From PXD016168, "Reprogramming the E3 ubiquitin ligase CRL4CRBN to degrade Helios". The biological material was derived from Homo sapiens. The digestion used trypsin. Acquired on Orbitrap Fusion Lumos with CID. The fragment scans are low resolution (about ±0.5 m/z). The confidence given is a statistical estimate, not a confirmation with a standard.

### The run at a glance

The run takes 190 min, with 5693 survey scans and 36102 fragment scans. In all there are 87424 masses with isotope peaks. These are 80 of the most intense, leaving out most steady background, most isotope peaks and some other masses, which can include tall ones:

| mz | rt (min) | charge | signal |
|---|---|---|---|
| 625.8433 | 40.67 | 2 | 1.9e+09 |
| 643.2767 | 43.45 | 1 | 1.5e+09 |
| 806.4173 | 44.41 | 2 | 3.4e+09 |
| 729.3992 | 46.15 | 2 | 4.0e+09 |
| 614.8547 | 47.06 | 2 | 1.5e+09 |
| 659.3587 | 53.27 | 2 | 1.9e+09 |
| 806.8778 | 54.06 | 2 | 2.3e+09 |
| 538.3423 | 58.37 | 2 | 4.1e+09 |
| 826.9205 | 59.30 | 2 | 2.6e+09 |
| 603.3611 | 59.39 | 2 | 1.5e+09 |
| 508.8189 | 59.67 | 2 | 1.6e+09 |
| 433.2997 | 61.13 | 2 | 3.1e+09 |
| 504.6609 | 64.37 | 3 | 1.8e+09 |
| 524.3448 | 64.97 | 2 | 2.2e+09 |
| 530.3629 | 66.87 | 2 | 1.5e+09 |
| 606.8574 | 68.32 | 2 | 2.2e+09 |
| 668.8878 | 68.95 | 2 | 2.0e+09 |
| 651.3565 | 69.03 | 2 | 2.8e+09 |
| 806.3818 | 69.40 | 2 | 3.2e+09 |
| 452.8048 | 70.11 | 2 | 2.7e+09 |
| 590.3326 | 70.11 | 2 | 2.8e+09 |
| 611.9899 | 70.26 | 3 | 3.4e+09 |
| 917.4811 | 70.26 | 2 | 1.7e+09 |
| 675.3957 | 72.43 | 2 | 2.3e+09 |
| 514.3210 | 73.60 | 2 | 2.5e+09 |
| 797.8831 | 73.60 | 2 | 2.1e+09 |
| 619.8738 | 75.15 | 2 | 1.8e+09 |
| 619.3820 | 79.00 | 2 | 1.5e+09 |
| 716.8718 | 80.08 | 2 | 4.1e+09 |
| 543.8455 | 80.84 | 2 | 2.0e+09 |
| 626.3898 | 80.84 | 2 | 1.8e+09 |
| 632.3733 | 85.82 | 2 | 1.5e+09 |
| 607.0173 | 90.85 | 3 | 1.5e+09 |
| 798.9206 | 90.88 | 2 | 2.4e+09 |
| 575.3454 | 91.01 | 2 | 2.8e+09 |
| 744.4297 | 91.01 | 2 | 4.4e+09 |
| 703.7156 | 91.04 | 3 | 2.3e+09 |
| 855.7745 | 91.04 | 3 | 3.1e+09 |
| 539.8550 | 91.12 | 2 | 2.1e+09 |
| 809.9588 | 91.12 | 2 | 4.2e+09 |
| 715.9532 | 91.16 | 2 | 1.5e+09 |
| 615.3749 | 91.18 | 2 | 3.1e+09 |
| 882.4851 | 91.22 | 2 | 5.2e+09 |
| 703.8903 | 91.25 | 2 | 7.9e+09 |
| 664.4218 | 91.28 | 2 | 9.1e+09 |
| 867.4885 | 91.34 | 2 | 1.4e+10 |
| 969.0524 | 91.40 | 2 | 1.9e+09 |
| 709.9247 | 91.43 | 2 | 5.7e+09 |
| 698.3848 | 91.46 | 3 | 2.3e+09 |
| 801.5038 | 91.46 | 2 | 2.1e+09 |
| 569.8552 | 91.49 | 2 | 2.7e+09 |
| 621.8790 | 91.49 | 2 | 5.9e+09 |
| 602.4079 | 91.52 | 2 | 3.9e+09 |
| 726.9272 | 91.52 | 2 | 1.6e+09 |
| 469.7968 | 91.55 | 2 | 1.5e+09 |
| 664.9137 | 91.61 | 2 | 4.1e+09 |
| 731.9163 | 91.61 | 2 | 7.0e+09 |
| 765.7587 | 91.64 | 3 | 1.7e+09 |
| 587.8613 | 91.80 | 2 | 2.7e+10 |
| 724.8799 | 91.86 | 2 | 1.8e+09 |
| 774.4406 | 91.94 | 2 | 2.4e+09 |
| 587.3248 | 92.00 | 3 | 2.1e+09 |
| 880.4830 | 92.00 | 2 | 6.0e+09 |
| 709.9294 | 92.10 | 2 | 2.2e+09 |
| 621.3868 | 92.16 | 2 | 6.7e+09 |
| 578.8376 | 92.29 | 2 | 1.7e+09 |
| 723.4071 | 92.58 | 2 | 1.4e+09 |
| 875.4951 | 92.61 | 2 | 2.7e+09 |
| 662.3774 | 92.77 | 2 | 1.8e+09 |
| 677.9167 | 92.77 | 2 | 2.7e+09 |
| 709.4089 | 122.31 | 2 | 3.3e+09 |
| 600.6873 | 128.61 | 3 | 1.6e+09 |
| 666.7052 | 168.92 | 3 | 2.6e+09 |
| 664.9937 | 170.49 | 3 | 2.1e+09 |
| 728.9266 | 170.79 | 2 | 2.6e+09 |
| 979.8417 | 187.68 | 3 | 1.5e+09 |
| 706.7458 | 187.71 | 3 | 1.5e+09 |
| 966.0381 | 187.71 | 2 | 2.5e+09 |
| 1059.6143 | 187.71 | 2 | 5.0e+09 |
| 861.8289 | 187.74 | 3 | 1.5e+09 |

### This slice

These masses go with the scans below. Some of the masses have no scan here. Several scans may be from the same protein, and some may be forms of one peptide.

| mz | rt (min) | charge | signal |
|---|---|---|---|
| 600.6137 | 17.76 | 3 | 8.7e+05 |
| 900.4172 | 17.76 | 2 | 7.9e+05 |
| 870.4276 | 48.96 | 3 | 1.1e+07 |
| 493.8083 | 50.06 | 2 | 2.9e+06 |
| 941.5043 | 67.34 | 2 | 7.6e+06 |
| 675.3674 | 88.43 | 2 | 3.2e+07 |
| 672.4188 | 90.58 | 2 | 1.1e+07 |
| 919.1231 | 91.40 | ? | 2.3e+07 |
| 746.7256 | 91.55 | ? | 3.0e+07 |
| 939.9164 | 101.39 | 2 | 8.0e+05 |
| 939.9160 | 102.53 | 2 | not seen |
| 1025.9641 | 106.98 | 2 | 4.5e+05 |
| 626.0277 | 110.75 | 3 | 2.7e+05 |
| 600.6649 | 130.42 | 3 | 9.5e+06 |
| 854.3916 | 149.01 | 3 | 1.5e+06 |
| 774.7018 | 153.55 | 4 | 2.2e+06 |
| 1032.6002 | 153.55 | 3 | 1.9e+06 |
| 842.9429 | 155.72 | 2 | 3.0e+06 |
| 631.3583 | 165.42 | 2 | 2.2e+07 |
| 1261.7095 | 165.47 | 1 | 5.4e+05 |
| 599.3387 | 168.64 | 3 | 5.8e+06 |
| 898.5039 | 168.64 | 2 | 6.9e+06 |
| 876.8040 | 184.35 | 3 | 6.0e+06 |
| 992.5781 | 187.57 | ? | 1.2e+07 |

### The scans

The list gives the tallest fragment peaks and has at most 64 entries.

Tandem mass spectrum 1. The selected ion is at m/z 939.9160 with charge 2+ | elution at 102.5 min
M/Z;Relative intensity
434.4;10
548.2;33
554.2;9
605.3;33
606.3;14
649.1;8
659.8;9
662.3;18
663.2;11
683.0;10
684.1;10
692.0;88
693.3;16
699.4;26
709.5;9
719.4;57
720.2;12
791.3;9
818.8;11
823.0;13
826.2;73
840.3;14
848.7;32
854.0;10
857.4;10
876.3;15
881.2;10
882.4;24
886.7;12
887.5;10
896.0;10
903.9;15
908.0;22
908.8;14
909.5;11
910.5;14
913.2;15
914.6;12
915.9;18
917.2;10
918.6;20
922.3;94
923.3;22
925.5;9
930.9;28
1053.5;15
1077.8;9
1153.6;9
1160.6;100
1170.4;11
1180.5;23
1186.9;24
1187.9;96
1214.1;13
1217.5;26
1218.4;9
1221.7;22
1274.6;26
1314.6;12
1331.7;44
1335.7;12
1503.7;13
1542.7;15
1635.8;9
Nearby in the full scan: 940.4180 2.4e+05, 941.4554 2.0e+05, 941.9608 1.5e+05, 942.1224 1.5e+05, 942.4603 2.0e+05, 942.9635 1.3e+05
Ranked matches:
1) [TMT6plex]-GFGDGYNGYGGGPGGGNF 0.99
Fragment annotation:
548.2,y6
605.3,y7
662.3,y8
719.4,y9
882.4,y10
1053.5,y12
434.4,b2
606.3,b4
826.2,b6
1160.6,b9
1217.5,b10
1274.6,b11
1331.7,b12
1542.7,b15
1314.6,b12-NH3
930.9,prec-H2O^2+
720.2,y9 isotope
1218.4,b10 isotope

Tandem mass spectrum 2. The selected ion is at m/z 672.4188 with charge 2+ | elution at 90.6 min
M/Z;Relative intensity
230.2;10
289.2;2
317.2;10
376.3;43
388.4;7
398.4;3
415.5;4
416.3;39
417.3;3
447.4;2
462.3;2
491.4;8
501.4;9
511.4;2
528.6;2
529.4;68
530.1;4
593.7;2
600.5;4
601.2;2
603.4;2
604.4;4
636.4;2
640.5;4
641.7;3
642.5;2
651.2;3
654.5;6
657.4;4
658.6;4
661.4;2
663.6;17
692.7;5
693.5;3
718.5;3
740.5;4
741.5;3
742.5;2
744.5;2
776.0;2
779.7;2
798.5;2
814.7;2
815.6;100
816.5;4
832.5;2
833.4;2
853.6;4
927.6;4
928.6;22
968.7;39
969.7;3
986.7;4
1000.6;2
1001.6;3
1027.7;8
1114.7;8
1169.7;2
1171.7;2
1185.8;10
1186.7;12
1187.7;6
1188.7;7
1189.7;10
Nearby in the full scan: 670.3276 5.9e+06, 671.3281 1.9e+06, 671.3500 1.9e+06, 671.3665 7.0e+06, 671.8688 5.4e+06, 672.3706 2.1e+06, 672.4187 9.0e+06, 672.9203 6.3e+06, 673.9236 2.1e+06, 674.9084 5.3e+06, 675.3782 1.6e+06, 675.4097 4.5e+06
Ranked matches:
1) [TMT6plex]-SVIPNIDK[TMT6plex] 0.99
Fragment annotation:
376.3,y1
491.4,y2
604.4,y3
718.5,y4
815.6,y5
928.6,y6
1027.7,y7
317.2,b1
416.3,b2
529.4,b3
740.5,b5
853.6,b6
968.7,b7
398.4,b2-H2O
511.4,b3-H2O
289.2,a1
388.4,a2
501.4,a3
663.6,prec-H2O^2+
417.3,b2 isotope
816.5,y5 isotope
969.7,b7 isotope

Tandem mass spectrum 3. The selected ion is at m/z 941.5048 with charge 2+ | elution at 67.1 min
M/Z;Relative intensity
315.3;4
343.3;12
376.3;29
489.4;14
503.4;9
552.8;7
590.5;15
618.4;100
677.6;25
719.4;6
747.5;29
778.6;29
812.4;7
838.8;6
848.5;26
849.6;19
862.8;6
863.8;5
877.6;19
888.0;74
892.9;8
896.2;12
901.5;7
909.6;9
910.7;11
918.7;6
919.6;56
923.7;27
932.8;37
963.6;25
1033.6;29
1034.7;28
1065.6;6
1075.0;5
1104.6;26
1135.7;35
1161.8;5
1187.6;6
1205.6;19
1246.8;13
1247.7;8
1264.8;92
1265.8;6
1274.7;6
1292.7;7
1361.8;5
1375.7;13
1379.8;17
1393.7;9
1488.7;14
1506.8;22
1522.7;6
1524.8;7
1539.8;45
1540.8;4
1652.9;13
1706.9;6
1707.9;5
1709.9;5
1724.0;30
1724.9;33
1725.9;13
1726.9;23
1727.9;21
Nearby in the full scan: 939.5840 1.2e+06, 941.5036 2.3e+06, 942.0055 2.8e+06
Ranked matches:
1) [TMT6plex]-IC[Carbamidomethyl]DETANATSTLK[TMT6plex] 0.99
Fragment annotation:
376.3,y1
489.4,y2
590.5,y3
677.6,y4
778.6,y5
849.6,y6
963.6,y7
1034.7,y8
1135.7,y9
1264.8,y10
1379.8,y11
1539.8,y12
343.3,b1
503.4,b2
618.4,b3
747.5,b4
848.5,b5
919.6,b6
1033.6,b7
1104.6,b8
1205.6,b9
1292.7,b10
1393.7,b11
1506.8,b12
1246.8,y10-H2O
1361.8,y11-H2O
1522.7,y12-NH3
901.5,b6-H2O
1187.6,b9-H2O
1274.7,b10-H2O
1375.7,b11-H2O
1488.7,b12-H2O
315.3,a1
719.4,a4
932.8,prec-H2O^2+
1265.8,y10 isotope
1540.8,y12 isotope

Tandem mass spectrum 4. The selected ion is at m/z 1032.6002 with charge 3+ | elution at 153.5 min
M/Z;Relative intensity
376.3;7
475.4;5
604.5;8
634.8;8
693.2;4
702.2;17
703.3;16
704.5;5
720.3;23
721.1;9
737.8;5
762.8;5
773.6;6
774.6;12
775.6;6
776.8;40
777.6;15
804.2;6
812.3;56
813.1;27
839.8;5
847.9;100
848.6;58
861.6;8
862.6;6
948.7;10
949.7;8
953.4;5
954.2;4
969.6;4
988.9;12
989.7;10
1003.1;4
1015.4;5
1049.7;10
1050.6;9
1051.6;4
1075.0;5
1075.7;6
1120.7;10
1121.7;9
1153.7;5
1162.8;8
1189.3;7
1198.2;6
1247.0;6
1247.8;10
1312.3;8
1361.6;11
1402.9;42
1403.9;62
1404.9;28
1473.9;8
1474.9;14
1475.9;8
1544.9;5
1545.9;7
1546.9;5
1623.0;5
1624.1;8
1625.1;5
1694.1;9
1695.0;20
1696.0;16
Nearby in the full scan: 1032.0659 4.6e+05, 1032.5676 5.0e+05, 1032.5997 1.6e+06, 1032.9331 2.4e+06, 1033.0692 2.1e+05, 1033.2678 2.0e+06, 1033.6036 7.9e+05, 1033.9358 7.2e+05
Ranked matches:
1) [TMT6plex]-WK[TMT6plex]PLQGVGNLAAPNAATSSAVEVK[TMT6plex] 0.99
Fragment annotation:
376.3,y1
475.4,y2
604.5,y3
774.6,y5
861.6,y6
948.7,y7
1049.7,y8
1120.7,y9
1402.9,y12
702.2,y12^2+
1473.9,y13
1544.9,y14
773.6,b2
720.3,b9^2+
776.8,b10^2+
1623.0,b11
812.3,b11^2+
1694.1,b12
847.9,b12^2+
953.4,b14^2+
988.9,b15^2+
1247.0,b21^2+
775.6,y5 isotope
1121.7,y9 isotope

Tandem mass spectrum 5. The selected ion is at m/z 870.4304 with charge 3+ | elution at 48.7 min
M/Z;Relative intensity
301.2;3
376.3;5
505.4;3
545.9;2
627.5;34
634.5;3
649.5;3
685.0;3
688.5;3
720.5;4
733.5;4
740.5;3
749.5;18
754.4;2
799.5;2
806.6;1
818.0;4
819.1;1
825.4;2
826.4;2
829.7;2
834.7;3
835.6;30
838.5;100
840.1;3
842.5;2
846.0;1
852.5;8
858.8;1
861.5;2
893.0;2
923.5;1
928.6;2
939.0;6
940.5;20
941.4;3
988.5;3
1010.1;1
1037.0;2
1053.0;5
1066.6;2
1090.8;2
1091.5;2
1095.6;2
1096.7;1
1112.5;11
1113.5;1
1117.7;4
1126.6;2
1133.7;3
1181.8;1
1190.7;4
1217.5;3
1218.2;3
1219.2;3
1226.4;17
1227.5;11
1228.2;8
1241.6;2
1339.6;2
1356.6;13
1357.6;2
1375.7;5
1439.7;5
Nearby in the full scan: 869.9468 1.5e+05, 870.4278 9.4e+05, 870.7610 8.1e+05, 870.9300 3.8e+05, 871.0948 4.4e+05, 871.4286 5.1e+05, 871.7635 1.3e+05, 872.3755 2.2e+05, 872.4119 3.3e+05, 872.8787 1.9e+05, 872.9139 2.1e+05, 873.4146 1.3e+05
Ranked matches:
1) [TMT6plex]-NSC[Carbamidomethyl]YADGDEDYK[TMT6plex]VEEK[TMT6plex] 0.99
Fragment annotation:
376.3,y1
505.4,y2
634.5,y3
733.5,y4
627.5,y6^2+
685.0,y7^2+
749.5,y8^2+
835.6,y10^2+
1133.7,y15^2+
754.4,b4
825.4,b5
940.5,b6
1112.5,b8
1241.6,b9
1356.6,b10
939.0,b12^2+
988.5,b13^2+
1053.0,b14^2+
1117.7,b15^2+
740.5,y8-H2O^2+
941.4,b6 isotope
1113.5,b8 isotope
1357.6,b10 isotope

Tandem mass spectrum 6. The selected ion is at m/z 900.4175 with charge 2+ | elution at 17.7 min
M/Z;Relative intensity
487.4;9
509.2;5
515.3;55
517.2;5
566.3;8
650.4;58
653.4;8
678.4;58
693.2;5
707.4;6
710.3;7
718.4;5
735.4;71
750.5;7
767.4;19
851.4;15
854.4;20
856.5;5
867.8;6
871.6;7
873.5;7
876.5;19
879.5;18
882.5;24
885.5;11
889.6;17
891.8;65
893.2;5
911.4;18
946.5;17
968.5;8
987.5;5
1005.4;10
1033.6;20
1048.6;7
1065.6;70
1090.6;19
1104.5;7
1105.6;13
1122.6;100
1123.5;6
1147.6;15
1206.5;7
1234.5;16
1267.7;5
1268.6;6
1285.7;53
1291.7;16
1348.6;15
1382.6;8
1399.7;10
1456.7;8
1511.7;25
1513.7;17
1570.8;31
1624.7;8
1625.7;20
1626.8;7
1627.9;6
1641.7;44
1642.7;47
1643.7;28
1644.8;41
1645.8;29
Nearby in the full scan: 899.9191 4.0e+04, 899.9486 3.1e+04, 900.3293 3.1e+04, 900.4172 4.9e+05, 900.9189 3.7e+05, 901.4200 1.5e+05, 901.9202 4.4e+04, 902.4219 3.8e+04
Ranked matches:
1) [TMT6plex]-GGGNYGPGGSGGSGGYGGR 0.99
Fragment annotation:
509.2,y5
566.3,y6
653.4,y7
710.3,y8
767.4,y9
854.4,y10
911.4,y11
968.5,y12
1065.6,y13
1122.6,y14
1285.7,y15
1399.7,y16
1456.7,y17
1513.7,y18
515.3,b4
678.4,b5
735.4,b6
889.6,b8
946.5,b9
1033.6,b10
1090.6,b11
1147.6,b12
1234.5,b13
1291.7,b14
1348.6,b15
1511.7,b16
1625.7,b18
750.5,y9-NH3
1048.6,y13-NH3
1104.5,y14-H2O
1105.6,y14-NH3
1267.7,y15-H2O
1268.6,y15-NH3
1382.6,y16-NH3
718.4,b6-NH3
871.6,b8-H2O
487.4,a4
650.4,a5
707.4,a6
891.8,prec-H2O^2+
1123.5,y14 isotope
1626.8,b18 isotope

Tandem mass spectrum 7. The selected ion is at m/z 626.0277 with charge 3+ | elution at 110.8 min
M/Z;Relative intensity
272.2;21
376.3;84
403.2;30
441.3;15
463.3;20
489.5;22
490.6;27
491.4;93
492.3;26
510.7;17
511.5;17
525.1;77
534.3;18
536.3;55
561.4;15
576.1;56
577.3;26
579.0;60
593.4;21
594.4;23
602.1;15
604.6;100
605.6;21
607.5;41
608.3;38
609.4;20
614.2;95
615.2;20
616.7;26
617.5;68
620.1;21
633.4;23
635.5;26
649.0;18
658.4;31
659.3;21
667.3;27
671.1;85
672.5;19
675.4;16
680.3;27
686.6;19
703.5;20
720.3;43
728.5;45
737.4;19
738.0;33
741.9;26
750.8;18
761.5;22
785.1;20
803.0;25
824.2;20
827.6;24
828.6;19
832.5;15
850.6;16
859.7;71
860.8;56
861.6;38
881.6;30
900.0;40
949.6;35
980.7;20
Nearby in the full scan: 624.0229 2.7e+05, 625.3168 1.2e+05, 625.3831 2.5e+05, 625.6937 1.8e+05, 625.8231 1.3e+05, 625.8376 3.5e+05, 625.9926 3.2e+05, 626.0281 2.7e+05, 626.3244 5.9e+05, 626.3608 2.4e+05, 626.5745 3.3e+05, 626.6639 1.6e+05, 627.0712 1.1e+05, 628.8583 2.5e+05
Ranked matches: unidentified

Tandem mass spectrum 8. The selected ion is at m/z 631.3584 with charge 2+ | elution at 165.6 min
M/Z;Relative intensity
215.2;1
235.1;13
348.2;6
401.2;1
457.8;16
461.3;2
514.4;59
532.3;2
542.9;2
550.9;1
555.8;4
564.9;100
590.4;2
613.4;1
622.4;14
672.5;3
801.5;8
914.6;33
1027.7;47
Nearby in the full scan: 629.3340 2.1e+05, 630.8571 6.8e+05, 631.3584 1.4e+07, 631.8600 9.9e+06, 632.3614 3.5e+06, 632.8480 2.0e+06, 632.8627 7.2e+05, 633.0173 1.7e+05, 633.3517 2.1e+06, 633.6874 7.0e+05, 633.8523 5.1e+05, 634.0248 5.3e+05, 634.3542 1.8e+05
Ranked matches:
1) [TMT6plex]-IDTIEIITD 0.99
Fragment annotation:
235.1,y2
348.2,y3
461.3,y4
590.4,y5
672.5,b4
801.5,b5
914.6,b6
1027.7,b7
622.4,prec-H2O^2+

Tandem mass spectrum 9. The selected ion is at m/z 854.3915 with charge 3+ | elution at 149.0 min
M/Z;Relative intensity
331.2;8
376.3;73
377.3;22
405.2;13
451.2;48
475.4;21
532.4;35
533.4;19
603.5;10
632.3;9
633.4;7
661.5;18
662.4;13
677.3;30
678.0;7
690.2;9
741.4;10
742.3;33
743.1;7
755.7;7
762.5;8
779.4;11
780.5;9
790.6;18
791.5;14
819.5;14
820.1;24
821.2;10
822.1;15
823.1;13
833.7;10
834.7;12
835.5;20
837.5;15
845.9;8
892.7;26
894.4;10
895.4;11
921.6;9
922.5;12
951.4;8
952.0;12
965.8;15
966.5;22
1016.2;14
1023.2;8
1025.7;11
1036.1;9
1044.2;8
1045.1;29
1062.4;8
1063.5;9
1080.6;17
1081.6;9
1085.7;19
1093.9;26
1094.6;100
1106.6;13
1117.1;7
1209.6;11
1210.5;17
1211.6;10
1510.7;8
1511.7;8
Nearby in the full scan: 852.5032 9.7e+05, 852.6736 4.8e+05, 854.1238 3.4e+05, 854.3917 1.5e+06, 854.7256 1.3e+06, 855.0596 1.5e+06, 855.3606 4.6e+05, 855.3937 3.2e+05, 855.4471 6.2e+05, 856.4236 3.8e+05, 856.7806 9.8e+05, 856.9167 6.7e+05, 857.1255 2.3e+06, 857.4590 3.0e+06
Ranked matches:
1) NSESTLFDSVEGDGAMMEEGVK[TMT6plex] 0.99
Fragment annotation:
376.3,y1
475.4,y2
532.4,y3
661.5,y4
790.6,y5
921.6,y6
741.4,y12^2+
834.7,y14^2+
965.8,y16^2+
331.2,b3
632.3,b6
779.4,b7
894.4,b8
1080.6,b10
1209.6,b11
755.7,b15^2+
1044.2,b20^2+
762.5,b7-NH3
1062.4,b10-H2O
1063.5,b10-NH3 or y18-H2O^2+
377.3,y1 isotope
1081.6,b10 isotope

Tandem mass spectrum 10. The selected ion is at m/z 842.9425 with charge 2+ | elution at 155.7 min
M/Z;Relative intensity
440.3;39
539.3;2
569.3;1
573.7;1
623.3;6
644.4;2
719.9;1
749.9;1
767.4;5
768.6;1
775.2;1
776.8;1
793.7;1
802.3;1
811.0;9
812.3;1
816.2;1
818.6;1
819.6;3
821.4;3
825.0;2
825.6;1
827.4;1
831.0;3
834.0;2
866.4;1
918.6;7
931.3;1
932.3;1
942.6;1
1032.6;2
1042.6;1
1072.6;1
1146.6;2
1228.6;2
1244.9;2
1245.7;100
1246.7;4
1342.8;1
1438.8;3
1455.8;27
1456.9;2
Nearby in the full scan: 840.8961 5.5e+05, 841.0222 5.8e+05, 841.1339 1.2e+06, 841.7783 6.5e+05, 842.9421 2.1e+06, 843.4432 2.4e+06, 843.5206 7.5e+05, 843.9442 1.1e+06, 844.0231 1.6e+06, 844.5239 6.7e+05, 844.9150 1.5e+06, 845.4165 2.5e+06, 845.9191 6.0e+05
Ranked matches:
1) [TMT6plex]-MEDTLVNNVPLPN 0.99
Fragment annotation:
440.3,y4
539.3,y5
767.4,y7
819.6,b5
918.6,b6
1032.6,b7
1146.6,b8
1245.7,b9
1455.8,b11
1438.8,b11-NH3
768.6,y7 isotope
1246.7,b9 isotope
1456.9,b11 isotope

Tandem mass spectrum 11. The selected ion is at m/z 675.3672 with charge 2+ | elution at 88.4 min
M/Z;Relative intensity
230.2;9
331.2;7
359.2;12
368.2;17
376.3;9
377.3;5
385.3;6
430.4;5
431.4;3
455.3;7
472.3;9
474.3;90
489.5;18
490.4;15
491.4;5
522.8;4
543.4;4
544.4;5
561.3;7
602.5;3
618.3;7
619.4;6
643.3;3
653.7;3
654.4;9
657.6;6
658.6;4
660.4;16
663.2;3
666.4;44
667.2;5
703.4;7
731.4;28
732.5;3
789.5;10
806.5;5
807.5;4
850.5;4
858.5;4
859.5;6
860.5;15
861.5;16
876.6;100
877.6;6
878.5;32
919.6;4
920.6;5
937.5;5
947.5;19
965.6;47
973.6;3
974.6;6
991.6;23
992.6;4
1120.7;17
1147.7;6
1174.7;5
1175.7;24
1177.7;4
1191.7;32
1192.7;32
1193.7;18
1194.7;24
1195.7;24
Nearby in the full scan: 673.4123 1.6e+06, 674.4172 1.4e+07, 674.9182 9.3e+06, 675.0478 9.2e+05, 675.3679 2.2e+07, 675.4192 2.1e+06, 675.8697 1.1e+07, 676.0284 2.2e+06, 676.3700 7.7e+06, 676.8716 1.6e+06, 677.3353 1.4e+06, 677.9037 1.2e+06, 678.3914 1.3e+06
Ranked matches:
1) [TMT6plex]-EDSGLFSPIR 0.99
Fragment annotation:
385.3,y3
472.3,y4
789.5,y7
876.6,y8
991.6,y9
359.2,b1
474.3,b2
561.3,b3
618.3,b4
731.4,b5
878.5,b6
965.6,b7
1175.7,b9
368.2,y3-NH3
455.3,y4-NH3
858.5,y8-H2O
859.5,y8-NH3
973.6,y9-H2O
974.6,y9-NH3
543.4,b3-H2O
860.5,b6-H2O
861.5,b6-NH3
947.5,b7-H2O
331.2,a1
703.4,a5
850.5,a6
937.5,a7
1147.7,a9
666.4,prec-H2O^2+
877.6,y8 isotope
992.6,y9 isotope

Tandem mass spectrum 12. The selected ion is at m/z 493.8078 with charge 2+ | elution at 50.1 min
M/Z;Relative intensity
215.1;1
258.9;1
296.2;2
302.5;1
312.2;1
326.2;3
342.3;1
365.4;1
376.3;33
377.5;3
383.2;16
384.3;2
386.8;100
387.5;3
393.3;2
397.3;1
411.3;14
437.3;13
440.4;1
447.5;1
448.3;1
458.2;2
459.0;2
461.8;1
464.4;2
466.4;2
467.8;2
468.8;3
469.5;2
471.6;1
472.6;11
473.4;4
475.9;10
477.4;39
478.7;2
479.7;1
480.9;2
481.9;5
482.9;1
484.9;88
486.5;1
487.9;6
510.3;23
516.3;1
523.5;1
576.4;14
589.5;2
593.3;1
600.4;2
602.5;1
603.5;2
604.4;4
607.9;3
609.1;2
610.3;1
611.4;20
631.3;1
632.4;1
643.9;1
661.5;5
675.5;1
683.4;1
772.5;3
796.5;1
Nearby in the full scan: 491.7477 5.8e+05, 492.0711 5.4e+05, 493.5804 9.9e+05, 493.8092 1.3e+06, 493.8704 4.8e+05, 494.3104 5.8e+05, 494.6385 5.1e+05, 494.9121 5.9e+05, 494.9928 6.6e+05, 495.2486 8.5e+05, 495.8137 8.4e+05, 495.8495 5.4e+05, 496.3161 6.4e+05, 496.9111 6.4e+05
Ranked matches:
1) [Acetyl]-ATPVVTK[TMT6plex] 0.99
Fragment annotation:
376.3,y1
477.4,y2
576.4,y3
772.5,y5
386.8,y5^2+
437.3,y6^2+
411.3,b4
510.3,b5
611.4,b6
393.3,b4-H2O
383.2,a4
484.9,prec-H2O^2+
377.5,y1 isotope

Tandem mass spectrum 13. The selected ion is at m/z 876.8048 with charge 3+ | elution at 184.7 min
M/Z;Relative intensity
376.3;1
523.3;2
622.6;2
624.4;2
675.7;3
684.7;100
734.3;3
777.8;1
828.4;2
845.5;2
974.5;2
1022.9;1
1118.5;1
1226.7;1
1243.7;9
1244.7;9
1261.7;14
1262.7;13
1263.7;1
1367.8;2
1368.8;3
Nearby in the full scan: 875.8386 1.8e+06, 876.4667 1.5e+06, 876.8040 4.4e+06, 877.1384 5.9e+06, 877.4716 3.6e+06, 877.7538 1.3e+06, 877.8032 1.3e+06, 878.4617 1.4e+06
Ranked matches:
1) ETIQQSSSLTSVPPTTFSLTFK[TMT6plex] 0.90
Fragment annotation:
376.3,y1
523.3,y2
624.4,y3
1367.8,y10
684.7,y10^2+
734.3,y11^2+
974.5,b9
1261.7,b12
1243.7,b12-H2O
622.6,b12-H2O^2+
1244.7,b12-H2O isotope
1262.7,b12 isotope

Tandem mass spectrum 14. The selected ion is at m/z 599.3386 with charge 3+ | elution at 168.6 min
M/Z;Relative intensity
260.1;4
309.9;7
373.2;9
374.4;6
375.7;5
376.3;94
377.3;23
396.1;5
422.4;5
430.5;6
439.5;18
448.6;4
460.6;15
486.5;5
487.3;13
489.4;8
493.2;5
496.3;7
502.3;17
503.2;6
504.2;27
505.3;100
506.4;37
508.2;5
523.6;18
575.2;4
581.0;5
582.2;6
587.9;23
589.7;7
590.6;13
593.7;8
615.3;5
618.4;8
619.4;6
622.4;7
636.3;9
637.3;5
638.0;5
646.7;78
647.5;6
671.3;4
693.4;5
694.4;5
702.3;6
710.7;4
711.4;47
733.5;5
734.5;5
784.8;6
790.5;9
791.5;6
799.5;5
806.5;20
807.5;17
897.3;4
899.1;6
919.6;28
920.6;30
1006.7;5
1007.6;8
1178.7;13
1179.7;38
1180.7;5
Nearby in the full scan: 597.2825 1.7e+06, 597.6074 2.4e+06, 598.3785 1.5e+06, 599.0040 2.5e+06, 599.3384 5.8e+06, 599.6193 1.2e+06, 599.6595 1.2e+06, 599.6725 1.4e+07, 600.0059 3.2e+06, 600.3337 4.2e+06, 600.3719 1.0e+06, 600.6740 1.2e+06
Ranked matches:
1) NPPLAEALLSGDLEK[TMT6plex] 0.99
Fragment annotation:
376.3,y1
505.3,y2
618.4,y3
733.5,y4
790.5,y5
439.5,y6^2+
587.9,y9^2+
422.4,b4
493.2,b5
622.4,b6
693.4,b7
806.5,b8
919.6,b9
460.6,b9^2+
1006.7,b10
504.2,b10^2+
1178.7,b12
646.7,b13^2+
523.6,b11-H2O^2+
377.3,y1 isotope
506.4,y2 isotope

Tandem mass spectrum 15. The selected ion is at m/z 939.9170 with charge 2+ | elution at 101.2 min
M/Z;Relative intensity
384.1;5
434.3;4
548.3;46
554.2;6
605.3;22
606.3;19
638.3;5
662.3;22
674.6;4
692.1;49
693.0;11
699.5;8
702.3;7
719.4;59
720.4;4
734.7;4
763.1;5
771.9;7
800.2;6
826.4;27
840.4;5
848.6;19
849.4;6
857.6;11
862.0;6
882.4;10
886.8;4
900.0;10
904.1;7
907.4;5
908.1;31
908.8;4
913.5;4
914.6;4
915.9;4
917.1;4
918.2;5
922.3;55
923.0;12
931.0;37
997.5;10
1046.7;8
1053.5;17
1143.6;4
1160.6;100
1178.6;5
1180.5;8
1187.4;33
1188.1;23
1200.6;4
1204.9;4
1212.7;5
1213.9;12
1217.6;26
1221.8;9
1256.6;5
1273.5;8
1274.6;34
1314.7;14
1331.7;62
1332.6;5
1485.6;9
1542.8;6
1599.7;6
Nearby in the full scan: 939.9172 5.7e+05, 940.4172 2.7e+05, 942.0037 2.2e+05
The same precursor as scan 1. Recurring here: scan 1's b12, b15, y6, y7, y8, y9, y10 and y12.
Ranked matches:
1) [TMT6plex]-GFGDGYNGYGGGPGGGNF 0.99
Fragment annotation:
548.3,y6
605.3,y7
662.3,y8
719.4,y9
882.4,y10
1053.5,y12
1273.5,y14
606.3,b4
826.4,b6
997.5,b8
1160.6,b9
1217.6,b10
1274.6,b11
1331.7,b12
1485.6,b14
1542.8,b15
1599.7,b16
702.3,y9-NH3
1143.6,b9-NH3
1200.6,b10-NH3
1314.7,b12-NH3
931.0,prec-H2O^2+
720.4,y9 isotope
1332.6,b12 isotope

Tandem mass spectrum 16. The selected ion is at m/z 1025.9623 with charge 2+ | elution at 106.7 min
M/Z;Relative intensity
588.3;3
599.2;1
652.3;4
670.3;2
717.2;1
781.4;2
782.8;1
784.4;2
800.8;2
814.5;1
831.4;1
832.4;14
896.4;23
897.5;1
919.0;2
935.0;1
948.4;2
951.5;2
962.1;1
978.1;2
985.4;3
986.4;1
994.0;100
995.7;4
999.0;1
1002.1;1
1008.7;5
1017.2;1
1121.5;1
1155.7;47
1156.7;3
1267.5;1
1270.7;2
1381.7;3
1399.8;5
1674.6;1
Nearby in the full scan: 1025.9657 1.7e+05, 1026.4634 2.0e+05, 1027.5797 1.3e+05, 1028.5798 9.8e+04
Ranked matches:
1) [TMT6plex]-M[Oxidation]C[Carbamidomethyl]DEDPQLFAYNFR 0.99
Fragment annotation:
1155.7,y9
1270.7,y10
1399.8,y11
652.3,b3
896.4,b5
1121.5,b7
897.5,b5 isotope
1156.7,y9 isotope

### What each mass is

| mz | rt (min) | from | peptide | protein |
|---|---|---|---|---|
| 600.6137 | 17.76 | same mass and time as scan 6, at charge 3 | [TMT6plex]-GGGNYGPGGSGGSGGYGGR | HNRNPA2B1 |
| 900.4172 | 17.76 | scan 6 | [TMT6plex]-GGGNYGPGGSGGSGGYGGR | HNRNPA2B1 |
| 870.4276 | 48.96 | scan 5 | [TMT6plex]-NSC[Carbamidomethyl]YADGDEDYK[TMT6plex]VEEK[TMT6plex] | AKAP11 |
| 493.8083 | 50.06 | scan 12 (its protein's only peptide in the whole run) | [Acetyl]-ATPVVTK[TMT6plex] | KATNB1 (rests on one peptide) |
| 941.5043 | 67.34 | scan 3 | [TMT6plex]-IC[Carbamidomethyl]DETANATSTLK[TMT6plex] | TTF1 |
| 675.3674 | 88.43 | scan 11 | [TMT6plex]-EDSGLFSPIR | AKAP11 |
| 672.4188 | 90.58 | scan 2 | [TMT6plex]-SVIPNIDK[TMT6plex] | AKAP11 |
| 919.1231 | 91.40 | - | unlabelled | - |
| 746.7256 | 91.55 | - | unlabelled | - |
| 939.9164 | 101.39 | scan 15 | [TMT6plex]-GFGDGYNGYGGGPGGGNF | HNRNPA2B1 |
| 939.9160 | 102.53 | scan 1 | [TMT6plex]-GFGDGYNGYGGGPGGGNF | HNRNPA2B1 |
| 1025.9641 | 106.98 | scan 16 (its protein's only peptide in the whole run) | [TMT6plex]-M[Oxidation]C[Carbamidomethyl]DEDPQLFAYNFR | TFB1M (rests on one peptide) |
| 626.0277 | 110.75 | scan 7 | unlabelled | - |
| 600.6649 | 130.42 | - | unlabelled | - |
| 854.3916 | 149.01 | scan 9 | NSESTLFDSVEGDGAMMEEGVK[TMT6plex] | TTF1 |
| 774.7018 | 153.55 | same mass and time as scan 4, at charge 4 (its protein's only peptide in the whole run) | [TMT6plex]-WK[TMT6plex]PLQGVGNLAAPNAATSSAVEVK[TMT6plex] | NKTR (rests on one peptide) |
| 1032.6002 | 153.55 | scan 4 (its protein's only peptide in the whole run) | [TMT6plex]-WK[TMT6plex]PLQGVGNLAAPNAATSSAVEVK[TMT6plex] | NKTR (rests on one peptide) |
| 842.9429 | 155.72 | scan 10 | [TMT6plex]-MEDTLVNNVPLPN | PRRC2C |
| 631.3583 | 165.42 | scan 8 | [TMT6plex]-IDTIEIITD | HNRNPA2B1 |
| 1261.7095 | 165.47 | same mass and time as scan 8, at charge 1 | [TMT6plex]-IDTIEIITD | HNRNPA2B1 |
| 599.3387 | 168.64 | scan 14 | NPPLAEALLSGDLEK[TMT6plex] | DDI2 |
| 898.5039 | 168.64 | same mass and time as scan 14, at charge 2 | NPPLAEALLSGDLEK[TMT6plex] | DDI2 |
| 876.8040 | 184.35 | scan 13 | ETIQQSSSLTSVPPTTFSLTFK[TMT6plex] | PRRC2C |
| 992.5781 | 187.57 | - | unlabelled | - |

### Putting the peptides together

- Scans 1, 6, 8 and 15: 3 peptides of Heterogeneous nuclear ribonucleoproteins A2/B1 (HNRNPA2B1, P22626). These scans cover residues 138-146, 239-256 and 332-350 of its 353 residues.
- Scans 2, 5 and 11: 3 peptides of A-kinase anchor protein 11 (AKAP11, Q9UKA4). These scans cover residues 442-451, 956-963 and 1288-1303 of its 1901 residues.
- Scans 3 and 9: 2 peptides of Transcription termination factor 1 (TTF1, Q15361). These scans cover residues 72-84 and 413-434 of its 905 residues.
- Scans 10 and 13: 2 peptides of Protein PRRC2C (PRRC2C, Q9Y520). These scans cover residues 2208-2220 and 2228-2249 of its 2896 residues.